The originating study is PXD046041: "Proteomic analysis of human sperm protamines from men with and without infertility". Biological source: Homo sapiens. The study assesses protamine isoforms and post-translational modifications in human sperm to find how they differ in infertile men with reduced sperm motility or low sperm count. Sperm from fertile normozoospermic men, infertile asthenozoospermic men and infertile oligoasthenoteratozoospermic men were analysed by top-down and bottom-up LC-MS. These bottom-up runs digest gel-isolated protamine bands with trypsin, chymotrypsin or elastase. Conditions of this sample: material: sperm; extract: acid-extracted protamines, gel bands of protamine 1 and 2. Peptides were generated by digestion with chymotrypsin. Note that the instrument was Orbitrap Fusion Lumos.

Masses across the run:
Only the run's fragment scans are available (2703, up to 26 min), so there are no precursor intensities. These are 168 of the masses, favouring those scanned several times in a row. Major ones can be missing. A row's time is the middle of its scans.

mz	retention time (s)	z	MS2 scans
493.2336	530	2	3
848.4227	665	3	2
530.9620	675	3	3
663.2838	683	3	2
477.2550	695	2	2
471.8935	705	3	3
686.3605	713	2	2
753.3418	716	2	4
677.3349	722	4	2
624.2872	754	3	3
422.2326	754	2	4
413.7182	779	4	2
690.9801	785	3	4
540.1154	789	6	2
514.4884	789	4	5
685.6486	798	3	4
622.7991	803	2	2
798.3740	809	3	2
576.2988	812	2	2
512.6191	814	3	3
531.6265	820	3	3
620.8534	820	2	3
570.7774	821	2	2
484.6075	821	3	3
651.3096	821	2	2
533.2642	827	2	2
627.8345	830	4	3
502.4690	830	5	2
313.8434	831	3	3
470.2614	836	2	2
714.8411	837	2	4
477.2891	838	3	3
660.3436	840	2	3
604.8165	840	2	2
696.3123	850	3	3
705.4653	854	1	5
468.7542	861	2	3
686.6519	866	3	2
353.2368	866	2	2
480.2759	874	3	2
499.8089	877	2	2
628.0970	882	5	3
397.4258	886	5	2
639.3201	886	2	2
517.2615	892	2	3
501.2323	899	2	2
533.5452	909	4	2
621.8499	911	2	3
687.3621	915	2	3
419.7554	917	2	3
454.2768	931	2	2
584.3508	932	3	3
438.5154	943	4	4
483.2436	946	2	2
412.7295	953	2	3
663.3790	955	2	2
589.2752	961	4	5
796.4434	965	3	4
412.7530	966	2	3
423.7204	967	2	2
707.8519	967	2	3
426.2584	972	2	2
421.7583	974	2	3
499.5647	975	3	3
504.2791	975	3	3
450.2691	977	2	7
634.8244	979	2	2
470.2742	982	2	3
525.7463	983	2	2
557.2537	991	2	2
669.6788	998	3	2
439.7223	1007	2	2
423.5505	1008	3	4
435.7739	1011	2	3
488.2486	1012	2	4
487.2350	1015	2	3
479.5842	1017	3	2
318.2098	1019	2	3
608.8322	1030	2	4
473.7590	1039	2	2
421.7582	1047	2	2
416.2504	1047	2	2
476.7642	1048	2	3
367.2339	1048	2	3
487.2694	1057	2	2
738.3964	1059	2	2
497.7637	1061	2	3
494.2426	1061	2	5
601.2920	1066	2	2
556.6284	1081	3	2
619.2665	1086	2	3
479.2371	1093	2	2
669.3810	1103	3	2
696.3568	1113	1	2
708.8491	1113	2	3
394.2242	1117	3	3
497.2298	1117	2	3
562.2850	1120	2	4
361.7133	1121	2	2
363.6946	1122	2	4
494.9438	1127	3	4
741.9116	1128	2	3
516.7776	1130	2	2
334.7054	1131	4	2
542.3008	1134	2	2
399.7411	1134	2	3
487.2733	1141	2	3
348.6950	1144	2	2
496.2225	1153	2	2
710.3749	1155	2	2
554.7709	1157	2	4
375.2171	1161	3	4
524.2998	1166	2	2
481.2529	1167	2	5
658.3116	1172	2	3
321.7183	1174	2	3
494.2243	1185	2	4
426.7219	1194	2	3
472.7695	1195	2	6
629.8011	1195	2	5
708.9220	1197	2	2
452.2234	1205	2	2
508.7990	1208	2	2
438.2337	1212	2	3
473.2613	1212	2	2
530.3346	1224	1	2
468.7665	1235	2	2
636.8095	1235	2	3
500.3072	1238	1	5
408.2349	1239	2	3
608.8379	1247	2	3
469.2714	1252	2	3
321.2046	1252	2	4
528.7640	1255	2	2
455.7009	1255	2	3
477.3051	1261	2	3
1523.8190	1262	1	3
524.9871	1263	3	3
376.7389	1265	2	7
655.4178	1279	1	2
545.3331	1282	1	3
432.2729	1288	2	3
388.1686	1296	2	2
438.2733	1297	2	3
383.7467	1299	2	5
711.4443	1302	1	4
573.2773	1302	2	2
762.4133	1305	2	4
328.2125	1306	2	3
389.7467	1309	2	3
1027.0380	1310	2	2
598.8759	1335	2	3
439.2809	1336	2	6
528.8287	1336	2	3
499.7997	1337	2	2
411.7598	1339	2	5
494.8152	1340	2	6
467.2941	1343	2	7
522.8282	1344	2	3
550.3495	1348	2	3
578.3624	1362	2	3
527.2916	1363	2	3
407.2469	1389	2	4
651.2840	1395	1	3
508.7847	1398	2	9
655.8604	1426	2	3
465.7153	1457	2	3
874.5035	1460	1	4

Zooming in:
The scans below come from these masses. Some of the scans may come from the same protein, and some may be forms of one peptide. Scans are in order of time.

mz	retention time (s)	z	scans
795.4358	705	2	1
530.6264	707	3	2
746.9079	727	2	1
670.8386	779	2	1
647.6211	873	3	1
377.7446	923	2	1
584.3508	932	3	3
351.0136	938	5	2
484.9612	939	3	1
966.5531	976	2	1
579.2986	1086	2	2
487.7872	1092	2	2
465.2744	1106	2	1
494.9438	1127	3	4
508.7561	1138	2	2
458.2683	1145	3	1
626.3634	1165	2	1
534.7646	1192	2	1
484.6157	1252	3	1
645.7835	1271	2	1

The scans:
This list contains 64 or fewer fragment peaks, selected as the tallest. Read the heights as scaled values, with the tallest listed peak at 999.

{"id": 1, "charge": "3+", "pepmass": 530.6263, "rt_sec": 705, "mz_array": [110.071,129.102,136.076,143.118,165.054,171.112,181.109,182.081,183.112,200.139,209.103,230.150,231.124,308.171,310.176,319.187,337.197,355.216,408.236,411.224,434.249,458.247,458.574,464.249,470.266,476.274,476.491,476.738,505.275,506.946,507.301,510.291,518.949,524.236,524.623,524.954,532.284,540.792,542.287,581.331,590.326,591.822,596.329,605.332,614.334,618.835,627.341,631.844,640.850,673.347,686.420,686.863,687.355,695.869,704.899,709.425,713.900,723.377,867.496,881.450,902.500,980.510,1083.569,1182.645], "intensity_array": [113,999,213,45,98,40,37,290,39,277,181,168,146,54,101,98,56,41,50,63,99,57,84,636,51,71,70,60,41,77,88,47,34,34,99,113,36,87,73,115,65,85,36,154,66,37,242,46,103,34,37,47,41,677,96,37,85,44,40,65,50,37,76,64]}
Peptide: AKHAVSEGTKAVTKY [0.99]
Protein: Histone H2B type 1-A (H2BC1, Q96A08) (or a close relative)
Interpreted peaks: 110.071: imm. H, 136.076: imm. Y, 143.118: int AV-CO, 171.112: int AV, 181.109: int HA-CO, 182.081: y1, 183.112: b2-NH3, 200.139: b2, 209.103: int HA, 230.150: int TK, 308.171: int HAV, 310.176: y2, 319.187: b3-H2O, 337.197: b3, 355.216: y6^2+, 408.236: b4, 411.224: y3, 434.249: y8^2+, 464.249: y13^3+, 505.275: b10^2+, 506.946: y14^3+, 507.301: b5, 510.291: y4, 524.623: p-H2O^3+, 524.954: p-NH3^3+, 532.284: b11-NH3^2+, 540.792: b11^2+, 542.287: y10^2+, 581.331: y5, 590.326: b12^2+, 591.822: y11^2+, 627.341: y12^2+, 631.844: b13-H2O^2+, 640.850: b13^2+, 686.863: y13-H2O^2+, 687.355: y13-NH3^2+, 695.869: y13^2+, 704.899: b14^2+, 709.425: y6, 723.377: b7, 867.496: y8, 881.450: b9, 1083.569: y10, 1182.645: y11

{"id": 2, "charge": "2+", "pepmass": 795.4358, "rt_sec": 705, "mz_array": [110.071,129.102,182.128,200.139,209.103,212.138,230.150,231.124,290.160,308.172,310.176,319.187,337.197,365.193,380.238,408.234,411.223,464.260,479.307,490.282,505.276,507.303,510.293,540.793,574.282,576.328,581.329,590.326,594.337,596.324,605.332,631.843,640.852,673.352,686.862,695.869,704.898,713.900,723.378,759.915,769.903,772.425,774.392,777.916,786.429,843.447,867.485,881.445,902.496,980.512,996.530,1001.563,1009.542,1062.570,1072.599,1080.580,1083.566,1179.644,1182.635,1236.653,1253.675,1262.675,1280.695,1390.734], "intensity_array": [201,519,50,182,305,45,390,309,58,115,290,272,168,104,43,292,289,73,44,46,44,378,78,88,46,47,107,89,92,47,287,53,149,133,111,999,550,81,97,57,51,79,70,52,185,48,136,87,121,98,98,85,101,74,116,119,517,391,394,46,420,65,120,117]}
Same neutral mass as scan 1, in a different charge state and at about the same time. The peaks in common include scan 1's y2, y3, y4, y5, y8, y10, y11 and y13^2+.
Peptide: AKHAVSEGTKAVTKY [0.99]
Protein: Histone H2B type 1-A (H2BC1, Q96A08) (or a close relative)
Interpreted peaks: 110.071: imm. H, 182.128: b2-H2O, 200.139: b2, 209.103: int HA, 212.138: int TK-H2O, 230.150: int TK, 308.172: int HAV, 310.176: y2, 319.187: b3-H2O, 337.197: b3, 380.238: a4, 408.234: b4, 411.223: y3, 479.307: a5, 490.282: b5-NH3, 505.276: b10^2+, 507.303: b5, 510.293: y4, 540.793: b11^2+, 576.328: b6-H2O, 581.329: y5, 590.326: b12^2+, 594.337: b6, 631.843: b13-H2O^2+, 640.852: b13^2+, 686.862: y13-H2O^2+, 695.869: y13^2+, 704.898: b14^2+, 723.378: b7, 759.915: y14^2+, 786.429: p-H2O^2+, 867.485: y8, 881.445: b9, 996.530: y9, 1009.542: b10, 1062.570: b11-H2O, 1080.580: b11, 1083.566: y10, 1179.644: b12, 1182.635: y11, 1236.653: y12-NH3, 1253.675: y12, 1262.675: b13-H2O, 1280.695: b13, 1390.734: y13

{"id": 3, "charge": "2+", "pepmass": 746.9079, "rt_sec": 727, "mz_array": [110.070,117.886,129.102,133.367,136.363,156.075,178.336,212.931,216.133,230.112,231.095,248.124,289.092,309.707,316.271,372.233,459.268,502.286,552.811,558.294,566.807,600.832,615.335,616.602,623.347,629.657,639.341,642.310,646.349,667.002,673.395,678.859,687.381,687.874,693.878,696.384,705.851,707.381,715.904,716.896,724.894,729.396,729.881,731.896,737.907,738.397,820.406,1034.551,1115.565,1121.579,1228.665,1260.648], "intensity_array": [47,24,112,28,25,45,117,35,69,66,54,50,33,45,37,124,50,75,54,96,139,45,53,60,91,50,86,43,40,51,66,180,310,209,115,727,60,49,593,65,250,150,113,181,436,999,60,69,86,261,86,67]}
Peptide: SKRSTISSREIQT [0.99]
Protein: Histone H2B type 1-A (H2BC1, Q96A08)
Interpreted peaks: 216.133: b2, 230.112: y2-H2O, 231.095: y2-NH3, 248.124: y2, 372.233: b3, 459.268: b4, 502.286: b9^2+, 558.294: b10-NH3^2+, 566.807: b10^2+, 623.347: b11^2+, 639.341: y11^2+, 646.349: y5, 673.395: b6, 678.859: b12-NH3^2+, 687.381: b12^2+, 737.907: p-H2O^2+, 738.397: p-NH3^2+, 820.406: y7, 1034.551: y9, 1115.565: b10-NH3, 1121.579: y10, 1228.665: b11-NH3, 1260.648: y11-NH3

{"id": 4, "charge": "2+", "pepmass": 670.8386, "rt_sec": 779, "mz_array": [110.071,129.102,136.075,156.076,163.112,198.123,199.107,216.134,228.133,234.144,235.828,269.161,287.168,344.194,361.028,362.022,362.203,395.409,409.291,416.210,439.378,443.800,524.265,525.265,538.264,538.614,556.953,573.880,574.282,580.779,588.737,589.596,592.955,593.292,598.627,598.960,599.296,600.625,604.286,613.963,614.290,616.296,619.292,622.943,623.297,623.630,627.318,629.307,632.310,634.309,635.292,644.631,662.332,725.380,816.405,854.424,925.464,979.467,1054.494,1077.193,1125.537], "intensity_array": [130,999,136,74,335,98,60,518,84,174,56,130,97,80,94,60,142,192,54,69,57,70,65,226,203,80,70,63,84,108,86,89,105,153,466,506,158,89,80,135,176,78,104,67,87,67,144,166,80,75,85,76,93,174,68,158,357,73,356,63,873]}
Peptide: SKAEAESLYQSK [0.90]
Protein: Keratin, type II cytoskeletal 1 (KRT1, P04264) (or a close relative), a common contaminant
Interpreted peaks: 129.102: y1-H2O, 136.075: imm. Y, 198.123: b2-H2O, 199.107: b2-NH3, 216.134: b2, 234.144: y2, 269.161: b3-H2O, 287.168: b3, 344.194: y3-H2O, 362.203: y3, 416.210: b4, 525.265: y4, 616.296: b6, 627.318: y11^2+, 662.332: p-NH3^2+, 725.380: y6, 816.405: b8, 854.424: y7, 925.464: y8, 979.467: b9, 1054.494: y9, 1125.537: y10

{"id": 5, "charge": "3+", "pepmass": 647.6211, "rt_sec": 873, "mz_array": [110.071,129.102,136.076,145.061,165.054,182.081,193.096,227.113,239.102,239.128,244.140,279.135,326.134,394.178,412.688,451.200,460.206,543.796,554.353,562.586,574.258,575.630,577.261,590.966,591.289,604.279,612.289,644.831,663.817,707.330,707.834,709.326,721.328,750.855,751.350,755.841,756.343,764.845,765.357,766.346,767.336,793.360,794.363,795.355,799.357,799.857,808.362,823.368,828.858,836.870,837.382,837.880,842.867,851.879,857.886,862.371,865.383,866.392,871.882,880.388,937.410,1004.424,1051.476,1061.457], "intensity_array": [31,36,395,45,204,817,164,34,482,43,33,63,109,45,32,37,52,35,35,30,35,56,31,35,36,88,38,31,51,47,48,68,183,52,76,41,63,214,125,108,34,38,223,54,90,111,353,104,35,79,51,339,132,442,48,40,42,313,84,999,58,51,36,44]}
Peptide: SRFSSSGGGGGGGRFSSSSGY [0.99]
Protein: Keratin, type I cytoskeletal 9 (KRT9, P35527) (or a close relative), a common contaminant
Interpreted peaks: 136.076: imm. Y, 145.061: int SG, 182.081: y1, 227.113: b2-NH3, 239.102: y2, 244.140: b2, 326.134: y3, 460.206: b11-H2O^2+, 604.279: b14^2+, 709.326: b7, 721.328: b16^2+, 755.841: b17-H2O^2+, 756.343: b17-H2O^2+ isotope, 764.845: b17^2+, 766.346: b8, 799.357: b18-H2O^2+, 799.857: b18-H2O^2+ isotope, 808.362: b18^2+, 823.368: b9, 842.867: b19-H2O^2+, 851.879: b19^2+, 862.371: b10-H2O, 871.882: b20-NH3^2+, 880.388: b10, 937.410: b11, 1061.457: y11

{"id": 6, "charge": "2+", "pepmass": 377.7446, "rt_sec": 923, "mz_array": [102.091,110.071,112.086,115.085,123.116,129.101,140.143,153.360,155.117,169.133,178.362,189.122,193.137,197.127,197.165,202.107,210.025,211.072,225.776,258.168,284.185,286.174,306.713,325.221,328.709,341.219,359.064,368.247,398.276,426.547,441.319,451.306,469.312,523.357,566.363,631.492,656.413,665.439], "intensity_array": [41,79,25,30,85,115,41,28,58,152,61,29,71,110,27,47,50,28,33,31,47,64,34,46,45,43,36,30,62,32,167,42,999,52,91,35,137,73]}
Peptide: KVGLAPVA [0.99]
Protein: Pepsin A (PGA, P00791, Sus scrofa), a common contaminant
Interpreted peaks: 169.133: int PV-CO, 189.122: y2, 197.127: int PV, 286.174: y3, 341.219: int VGLA, 398.276: b4, 441.319: a5, 451.306: b5-H2O, 469.312: b5, 566.363: b6, 665.439: b7

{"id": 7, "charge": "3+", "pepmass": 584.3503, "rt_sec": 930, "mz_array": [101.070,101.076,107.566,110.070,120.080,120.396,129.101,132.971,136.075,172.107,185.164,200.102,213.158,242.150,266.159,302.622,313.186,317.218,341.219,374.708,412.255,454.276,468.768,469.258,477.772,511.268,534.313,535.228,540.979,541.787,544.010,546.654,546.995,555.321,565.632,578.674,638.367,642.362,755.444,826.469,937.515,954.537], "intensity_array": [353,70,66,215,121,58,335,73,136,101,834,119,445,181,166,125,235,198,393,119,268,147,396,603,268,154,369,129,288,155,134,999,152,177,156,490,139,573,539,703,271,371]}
Peptide: RVSQLVLQAISTHKGL at M+1 [0.99]
Protein: Testis-specific H1 histone (H1-7, Q75WM6)
Interpreted peaks: 101.070: imm. Q, 110.070: imm. H, 120.080: b2-NH3^2+, 172.107: b3^2+, 185.164: int LV-CO, 200.102: int QA, 213.158: int LV, 242.150: int QL, 266.159: int HK, 313.186: int LQA, 317.218: y3, 341.219: int QLV, 412.255: int VLQA, 454.276: y4, 468.768: y9-H2O^2+, 469.258: y9-NH3^2+, 477.772: y9^2+, 534.313: y10^2+, 555.321: y5, 642.362: y6, 755.444: y7, 826.469: y8, 937.515: y9-NH3, 954.537: y9

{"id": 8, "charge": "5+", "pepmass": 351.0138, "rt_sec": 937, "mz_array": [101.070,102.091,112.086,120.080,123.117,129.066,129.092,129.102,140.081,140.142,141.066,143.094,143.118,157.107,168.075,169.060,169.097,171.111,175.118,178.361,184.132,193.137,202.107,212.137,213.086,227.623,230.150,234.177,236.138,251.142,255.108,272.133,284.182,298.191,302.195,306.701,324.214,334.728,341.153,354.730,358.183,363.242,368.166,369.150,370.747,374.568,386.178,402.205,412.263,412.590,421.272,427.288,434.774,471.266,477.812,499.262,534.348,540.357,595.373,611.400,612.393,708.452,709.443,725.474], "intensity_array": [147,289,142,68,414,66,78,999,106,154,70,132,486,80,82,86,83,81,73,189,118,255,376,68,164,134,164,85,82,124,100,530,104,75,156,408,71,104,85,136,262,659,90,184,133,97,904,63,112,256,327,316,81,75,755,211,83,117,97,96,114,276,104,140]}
Peptide: RDNIQGITKPAIRRL [0.99]
Protein: Histone H4 (H4C1, P62805)
Interpreted peaks: 101.070: imm. Q, 112.086: imm. R-NH3, 255.108: b2-NH3, 272.133: b2, 354.730: y6-NH3^2+, 358.183: a3, 363.242: y6^2+, 368.166: b3-H2O, 369.150: b3-NH3, 386.178: b3, 427.288: y7^2+, 471.266: a4, 477.812: y8^2+, 499.262: b4, 534.348: y9^2+, 540.357: y4-NH3, 611.400: y5-NH3, 708.452: y6-NH3, 725.474: y6

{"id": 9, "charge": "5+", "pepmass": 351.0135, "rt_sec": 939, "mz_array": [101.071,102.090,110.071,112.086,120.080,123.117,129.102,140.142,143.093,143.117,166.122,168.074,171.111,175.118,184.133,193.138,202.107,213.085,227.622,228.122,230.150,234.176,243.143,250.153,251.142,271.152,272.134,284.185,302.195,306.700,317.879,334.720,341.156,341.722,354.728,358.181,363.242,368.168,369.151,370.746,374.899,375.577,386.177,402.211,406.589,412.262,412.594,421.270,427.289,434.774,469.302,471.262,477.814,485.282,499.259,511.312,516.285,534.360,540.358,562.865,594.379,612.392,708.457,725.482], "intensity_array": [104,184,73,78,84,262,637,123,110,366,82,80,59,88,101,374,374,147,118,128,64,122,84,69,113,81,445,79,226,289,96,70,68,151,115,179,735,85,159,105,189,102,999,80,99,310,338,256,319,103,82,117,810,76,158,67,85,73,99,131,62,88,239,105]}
Same precursor as scan 8 and at about the same time. Shared peaks include that scan's b2, b3, b4, y6, y6^2+, y7^2+, y8^2+ and y9^2+.
Peptide: RDNIQGITKPAIRRL [0.99]
Protein: Histone H4 (H4C1, P62805)
Interpreted peaks: 101.071: imm. Q, 112.086: imm. R-NH3, 143.117: int GI-CO, 171.111: int GI, 230.150: int TK, 272.134: b2, 354.728: y6-NH3^2+, 358.181: a3, 363.242: y6^2+, 368.168: b3-H2O, 369.151: b3-NH3, 375.577: y10^3+, 386.177: b3, 427.289: y7^2+, 469.302: y8-NH3^2+, 477.814: y8^2+, 499.259: b4, 534.360: y9^2+, 540.358: y4-NH3, 562.865: y10^2+, 594.379: int PAIRR, 708.457: y6-NH3, 725.482: y6

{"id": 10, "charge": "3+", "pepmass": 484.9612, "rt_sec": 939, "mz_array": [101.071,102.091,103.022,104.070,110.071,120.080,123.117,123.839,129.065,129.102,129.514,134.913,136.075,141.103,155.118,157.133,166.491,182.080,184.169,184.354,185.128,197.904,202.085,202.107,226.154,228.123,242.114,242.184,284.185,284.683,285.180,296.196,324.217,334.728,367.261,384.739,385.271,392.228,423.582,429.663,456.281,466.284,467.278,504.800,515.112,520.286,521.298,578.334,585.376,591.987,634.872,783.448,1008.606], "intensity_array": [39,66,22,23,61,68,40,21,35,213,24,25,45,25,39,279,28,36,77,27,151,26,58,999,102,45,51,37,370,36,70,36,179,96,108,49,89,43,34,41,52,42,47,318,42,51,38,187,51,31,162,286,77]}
Peptide: ALLFPKPQRPGTK [0.90]
Protein: Cylicin-2 (CYLC2, Q14093)
Interpreted peaks: 101.071: imm. Q, 120.080: imm. F, 129.102: y1-H2O, 157.133: a2, 185.128: b2, 392.228: y7^2+, 456.281: y8^2+, 504.800: y9^2+, 578.334: y10^2+, 634.872: y11^2+, 783.448: y7, 1008.606: y9

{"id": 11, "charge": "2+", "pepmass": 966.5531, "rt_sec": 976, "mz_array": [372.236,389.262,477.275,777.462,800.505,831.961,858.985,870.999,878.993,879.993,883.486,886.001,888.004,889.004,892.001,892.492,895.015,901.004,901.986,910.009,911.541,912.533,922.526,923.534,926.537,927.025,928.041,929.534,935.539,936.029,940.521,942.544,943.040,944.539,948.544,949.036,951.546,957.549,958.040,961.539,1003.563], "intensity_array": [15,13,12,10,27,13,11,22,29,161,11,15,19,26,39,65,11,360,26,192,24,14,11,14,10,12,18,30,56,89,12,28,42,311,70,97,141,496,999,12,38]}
Peptide: SKRSTISSREIQTAVRL [0.90]
Protein: Histone H2B type 1-A (H2BC1, Q96A08)
Interpreted peaks: 372.236: b3, 800.505: y7, 858.985: y15^2+, 892.001: b16-H2O^2+, 892.492: b16-NH3^2+, 901.004: b16^2+, 911.541: y8-H2O, 912.533: y8-NH3, 929.534: y8, 957.549: p-H2O^2+, 958.040: p-NH3^2+, 1003.563: b9

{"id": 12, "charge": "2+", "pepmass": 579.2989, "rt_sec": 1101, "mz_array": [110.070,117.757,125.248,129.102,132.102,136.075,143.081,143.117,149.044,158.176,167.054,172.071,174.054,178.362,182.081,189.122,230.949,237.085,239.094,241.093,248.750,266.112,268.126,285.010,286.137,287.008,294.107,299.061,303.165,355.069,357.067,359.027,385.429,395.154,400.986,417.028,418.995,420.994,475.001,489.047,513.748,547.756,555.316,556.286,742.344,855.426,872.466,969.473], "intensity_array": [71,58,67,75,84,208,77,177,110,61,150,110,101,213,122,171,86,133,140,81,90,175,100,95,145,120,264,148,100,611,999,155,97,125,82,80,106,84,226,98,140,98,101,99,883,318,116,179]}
Peptide: RQGVDADINGL [0.99]
Protein: Keratin, type I cytoskeletal 9 (KRT9, P35527) (or a close relative), a common contaminant
Interpreted peaks: 132.102: y1, 189.122: y2, 286.137: y3-NH3, 303.165: y3, 513.748: b10^2+, 556.286: b5, 742.344: b7, 855.426: b8, 969.473: b9

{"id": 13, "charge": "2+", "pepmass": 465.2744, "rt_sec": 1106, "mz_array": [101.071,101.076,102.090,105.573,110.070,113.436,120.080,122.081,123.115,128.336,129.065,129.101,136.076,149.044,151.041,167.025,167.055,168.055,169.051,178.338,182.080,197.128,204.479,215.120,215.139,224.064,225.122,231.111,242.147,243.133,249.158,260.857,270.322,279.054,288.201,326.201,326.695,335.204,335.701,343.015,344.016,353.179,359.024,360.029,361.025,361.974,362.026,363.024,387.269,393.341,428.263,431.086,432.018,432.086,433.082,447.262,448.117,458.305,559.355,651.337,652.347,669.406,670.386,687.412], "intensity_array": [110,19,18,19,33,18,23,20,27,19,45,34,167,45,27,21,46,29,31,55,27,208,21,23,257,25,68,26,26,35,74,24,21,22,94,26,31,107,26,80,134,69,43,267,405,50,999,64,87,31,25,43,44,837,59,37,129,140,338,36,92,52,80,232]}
Peptide: EIQTAVRL [0.99]
Protein: Histone H2B type 1-A (H2BC1, Q96A08) (or a close relative)
Interpreted peaks: 101.071: imm. Q, 215.139: a2, 225.122: b2-H2O, 243.133: b2, 288.201: y2, 335.204: y6-H2O^2+, 353.179: b3-H2O, 387.269: y3, 458.305: y4, 559.355: y5, 669.406: y6-H2O, 670.386: y6-NH3, 687.412: y6

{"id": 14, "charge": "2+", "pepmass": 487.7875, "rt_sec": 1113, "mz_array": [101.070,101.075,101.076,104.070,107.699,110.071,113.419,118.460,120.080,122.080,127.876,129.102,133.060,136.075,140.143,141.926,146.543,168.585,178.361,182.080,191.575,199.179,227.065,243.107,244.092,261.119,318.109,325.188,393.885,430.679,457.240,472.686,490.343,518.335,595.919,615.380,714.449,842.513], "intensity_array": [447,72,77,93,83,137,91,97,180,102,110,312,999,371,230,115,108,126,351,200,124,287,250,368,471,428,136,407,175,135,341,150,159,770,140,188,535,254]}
Peptide: KLYLPVQN [0.99]
Protein: Cilia- and flagella-associated protein 20 (CFAP20, Q9Y6A4)
Interpreted peaks: 101.070: imm. Q, 133.060: y1, 136.075: imm. Y, 243.107: y2-H2O, 244.092: y2-NH3, 261.119: y2, 325.188: int PVQ, 457.240: y4, 518.335: b4, 615.380: b5, 714.449: b6, 842.513: b7

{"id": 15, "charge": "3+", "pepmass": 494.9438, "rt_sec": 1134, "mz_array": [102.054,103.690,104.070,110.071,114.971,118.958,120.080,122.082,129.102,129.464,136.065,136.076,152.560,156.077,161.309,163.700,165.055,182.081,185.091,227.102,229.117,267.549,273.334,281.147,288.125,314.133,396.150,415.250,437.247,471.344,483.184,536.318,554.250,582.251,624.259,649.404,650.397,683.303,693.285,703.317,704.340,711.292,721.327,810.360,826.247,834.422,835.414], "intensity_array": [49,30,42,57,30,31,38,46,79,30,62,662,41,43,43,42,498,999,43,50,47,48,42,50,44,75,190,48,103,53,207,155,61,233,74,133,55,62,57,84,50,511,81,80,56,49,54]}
Peptide: KTSESSTILVVRY [0.85]
Protein: Sperm protein associated with the nucleus on the X chromosome B1 (SPANXB1, Q9NS25) (or a close relative)
Interpreted peaks: 102.054: imm. E, 136.076: imm. Y, 182.081: y1, 437.247: y3, 536.318: y4, 649.404: y5, 703.317: b7-H2O, 721.327: b7, 834.422: b8

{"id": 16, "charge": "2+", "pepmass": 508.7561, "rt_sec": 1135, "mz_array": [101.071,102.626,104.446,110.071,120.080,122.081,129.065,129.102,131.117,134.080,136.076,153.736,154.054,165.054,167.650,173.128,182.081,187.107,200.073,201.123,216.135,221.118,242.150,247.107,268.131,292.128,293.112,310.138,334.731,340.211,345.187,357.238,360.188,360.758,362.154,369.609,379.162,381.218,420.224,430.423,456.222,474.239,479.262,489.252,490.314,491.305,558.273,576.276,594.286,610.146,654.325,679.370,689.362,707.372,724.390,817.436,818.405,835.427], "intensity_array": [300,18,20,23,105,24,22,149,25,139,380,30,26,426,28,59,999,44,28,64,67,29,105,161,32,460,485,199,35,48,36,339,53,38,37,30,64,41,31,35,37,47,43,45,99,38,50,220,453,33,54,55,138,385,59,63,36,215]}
Peptide: SKGSFSIQY [0.99]
Protein: Semenogelin-1 (SEMG1, P04279)
Interpreted peaks: 101.071: imm. Q, 120.080: imm. F, 136.076: imm. Y, 173.128: int SI-CO, 182.081: y1, 201.123: int SI, 216.135: b2, 242.150: int IQ, 292.128: y2-H2O, 293.112: y2-NH3, 310.138: y2, 345.187: b7-H2O^2+, 360.188: b4, 379.162: int GSFS, 420.224: int KGSF, 576.276: b6-H2O, 594.286: b6, 689.362: b7-H2O, 707.372: b7, 818.405: b8-NH3, 835.427: b8

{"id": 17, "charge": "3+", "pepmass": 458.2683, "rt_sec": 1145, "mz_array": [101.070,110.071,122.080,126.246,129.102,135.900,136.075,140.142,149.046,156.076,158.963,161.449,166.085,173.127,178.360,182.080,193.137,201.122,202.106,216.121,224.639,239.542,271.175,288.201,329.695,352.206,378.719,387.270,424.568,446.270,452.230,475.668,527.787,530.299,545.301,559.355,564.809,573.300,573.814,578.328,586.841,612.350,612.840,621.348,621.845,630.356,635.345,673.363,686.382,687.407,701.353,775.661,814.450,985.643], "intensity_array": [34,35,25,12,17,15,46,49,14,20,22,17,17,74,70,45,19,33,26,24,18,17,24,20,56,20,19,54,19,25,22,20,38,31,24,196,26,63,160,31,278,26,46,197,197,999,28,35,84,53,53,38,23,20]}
Against scan 13, this peptide measures about 443.25 Da heavier. The peaks in common include scan 13's y2, y3, y5 and y6. Moved by the same mass: scan 13's b2 to 686.382 (b6 here).
Peptide: ISSREIQTAVRL [0.99]
Protein: Histone H2B type 1-A (H2BC1, Q96A08)
Interpreted peaks: 101.070: imm. Q, 173.127: a2, 201.122: b2, 271.175: y2-NH3, 288.201: y2, 387.270: y3, 545.301: a5, 559.355: y5, 573.300: b5, 578.328: y10-NH3^2+, 586.841: y10^2+, 612.350: b11-H2O^2+, 612.840: b11-NH3^2+, 621.348: b11^2+, 621.845: y11-NH3^2+, 630.356: y11^2+, 686.382: b6, 687.407: y6, 814.450: b7

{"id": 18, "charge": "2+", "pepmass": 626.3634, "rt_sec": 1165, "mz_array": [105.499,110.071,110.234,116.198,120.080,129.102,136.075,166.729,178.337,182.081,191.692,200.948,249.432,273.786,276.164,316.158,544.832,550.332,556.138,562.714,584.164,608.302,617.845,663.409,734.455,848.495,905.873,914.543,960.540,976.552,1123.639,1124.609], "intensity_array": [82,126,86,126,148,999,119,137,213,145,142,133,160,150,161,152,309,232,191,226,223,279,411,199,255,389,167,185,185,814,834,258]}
Peptide: KFQNALLVRY [0.99]
Protein: Albumin (ALB, P02768)
Interpreted peaks: 120.080: imm. F, 136.075: imm. Y, 182.081: y1, 550.332: y4, 617.845: p-NH3^2+, 663.409: y5, 734.455: y6, 848.495: y7, 914.543: b8, 976.552: y8

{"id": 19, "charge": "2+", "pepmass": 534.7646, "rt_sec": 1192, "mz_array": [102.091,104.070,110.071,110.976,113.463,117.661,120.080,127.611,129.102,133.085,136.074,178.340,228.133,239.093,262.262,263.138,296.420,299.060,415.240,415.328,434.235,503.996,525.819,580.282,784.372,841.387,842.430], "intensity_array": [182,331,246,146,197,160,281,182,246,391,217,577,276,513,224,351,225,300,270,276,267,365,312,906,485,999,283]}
Peptide: unidentified

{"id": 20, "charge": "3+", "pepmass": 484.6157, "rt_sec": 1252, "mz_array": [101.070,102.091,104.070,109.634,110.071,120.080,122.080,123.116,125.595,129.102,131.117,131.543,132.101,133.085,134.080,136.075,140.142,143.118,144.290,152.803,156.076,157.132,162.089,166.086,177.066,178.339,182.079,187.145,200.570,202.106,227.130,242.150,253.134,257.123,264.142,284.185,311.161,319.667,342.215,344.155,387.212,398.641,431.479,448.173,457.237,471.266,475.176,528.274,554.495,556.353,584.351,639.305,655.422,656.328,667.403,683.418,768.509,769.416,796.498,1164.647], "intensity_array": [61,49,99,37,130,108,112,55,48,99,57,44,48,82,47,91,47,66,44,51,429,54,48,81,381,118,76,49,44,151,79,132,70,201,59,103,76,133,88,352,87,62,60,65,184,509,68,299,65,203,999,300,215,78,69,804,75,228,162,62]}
Peptide: RVSQLVLQAISTH [0.99]
Protein: Testis-specific H1 histone (H1-7, Q75WM6)
Interpreted peaks: 101.070: imm. Q, 110.071: imm. H, 120.080: b2-NH3^2+, 156.076: y1, 227.130: b4-H2O^2+, 242.150: int QL, 257.123: y2, 319.667: y6-H2O^2+, 342.215: b6^2+, 344.155: y3, 457.237: y4, 471.266: b4, 528.274: y5, 556.353: a5, 584.351: b5, 639.305: y6-NH3, 655.422: a6, 656.328: y6, 683.418: b6, 768.509: a7, 769.416: y7, 796.498: b7

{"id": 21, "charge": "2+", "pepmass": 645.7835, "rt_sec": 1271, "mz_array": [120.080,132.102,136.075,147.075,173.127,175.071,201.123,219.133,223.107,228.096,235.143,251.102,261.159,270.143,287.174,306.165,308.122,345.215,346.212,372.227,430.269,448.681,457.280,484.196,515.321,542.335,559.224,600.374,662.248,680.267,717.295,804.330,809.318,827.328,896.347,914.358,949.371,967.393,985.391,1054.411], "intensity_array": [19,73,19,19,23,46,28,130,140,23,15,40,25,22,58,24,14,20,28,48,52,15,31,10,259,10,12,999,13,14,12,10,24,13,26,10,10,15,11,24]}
Peptide: SYGGGSGGGFSASSL [0.99]
Protein: Keratin, type I cytoskeletal 9 (KRT9, P35527) (or a close relative), a common contaminant
Interpreted peaks: 120.080: imm. F, 132.102: y1, 136.075: imm. Y, 201.123: y2-H2O, 219.133: y2, 223.107: a2, 251.102: b2, 306.165: y3, 308.122: b3, 662.248: b9-H2O, 680.267: b9, 809.318: b10-H2O, 827.328: b10, 896.347: b11-H2O, 914.358: b11, 967.393: b12-H2O, 985.391: b12, 1054.411: b13-H2O

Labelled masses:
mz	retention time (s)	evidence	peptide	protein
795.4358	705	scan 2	AKHAVSEGTKAVTKY	H2BC1 (or a close relative)
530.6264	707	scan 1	AKHAVSEGTKAVTKY	H2BC1 (or a close relative)
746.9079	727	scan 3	SKRSTISSREIQT	H2BC1
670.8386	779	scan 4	SKAEAESLYQSK	KRT1 (or a close relative), a contaminant
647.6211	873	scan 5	SRFSSSGGGGGGGRFSSSSGY	KRT9 (or a close relative), a contaminant
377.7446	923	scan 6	KVGLAPVA	PGA of Sus scrofa, a contaminant
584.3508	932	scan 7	RVSQLVLQAISTHKGL at M+1	H1-7
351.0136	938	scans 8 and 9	RDNIQGITKPAIRRL	H4C1
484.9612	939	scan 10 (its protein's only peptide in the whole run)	ALLFPKPQRPGTK	CYLC2 (rests on one peptide)
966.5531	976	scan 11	SKRSTISSREIQTAVRL	H2BC1
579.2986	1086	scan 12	RQGVDADINGL	KRT9 (or a close relative), a contaminant
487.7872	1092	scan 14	KLYLPVQN	CFAP20
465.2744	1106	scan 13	EIQTAVRL	H2BC1 (or a close relative)
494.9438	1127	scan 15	KTSESSTILVVRY	SPANXB1 (or a close relative)
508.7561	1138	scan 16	SKGSFSIQY	SEMG1
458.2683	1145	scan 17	ISSREIQTAVRL	H2BC1
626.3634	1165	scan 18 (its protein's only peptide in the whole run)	KFQNALLVRY	ALB (rests on one peptide)
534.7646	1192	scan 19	unknown	-
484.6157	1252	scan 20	RVSQLVLQAISTH	H1-7
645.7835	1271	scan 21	SYGGGSGGGFSASSL	KRT9 (or a close relative), a contaminant

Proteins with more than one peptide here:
- Scans 1, 2, 3, 11, 13 and 17: 5 peptides of Histone H2B type 1-A (H2BC1, Q96A08). These scans cover residues 86-102 and 109-123 of its 127 residues. 2 of the peptides could also come from a close relative.
- Scans 5, 12 and 21: 3 peptides of Keratin, type I cytoskeletal 9 (KRT9, P35527), a common contaminant. These scans cover residues 33-53, 72-86 and 250-260 of its 623 residues.
- Scans 7 and 20: 2 peptides of Testis-specific H1 histone (H1-7, Q75WM6). These scans cover residues 59-74 of its 255 residues.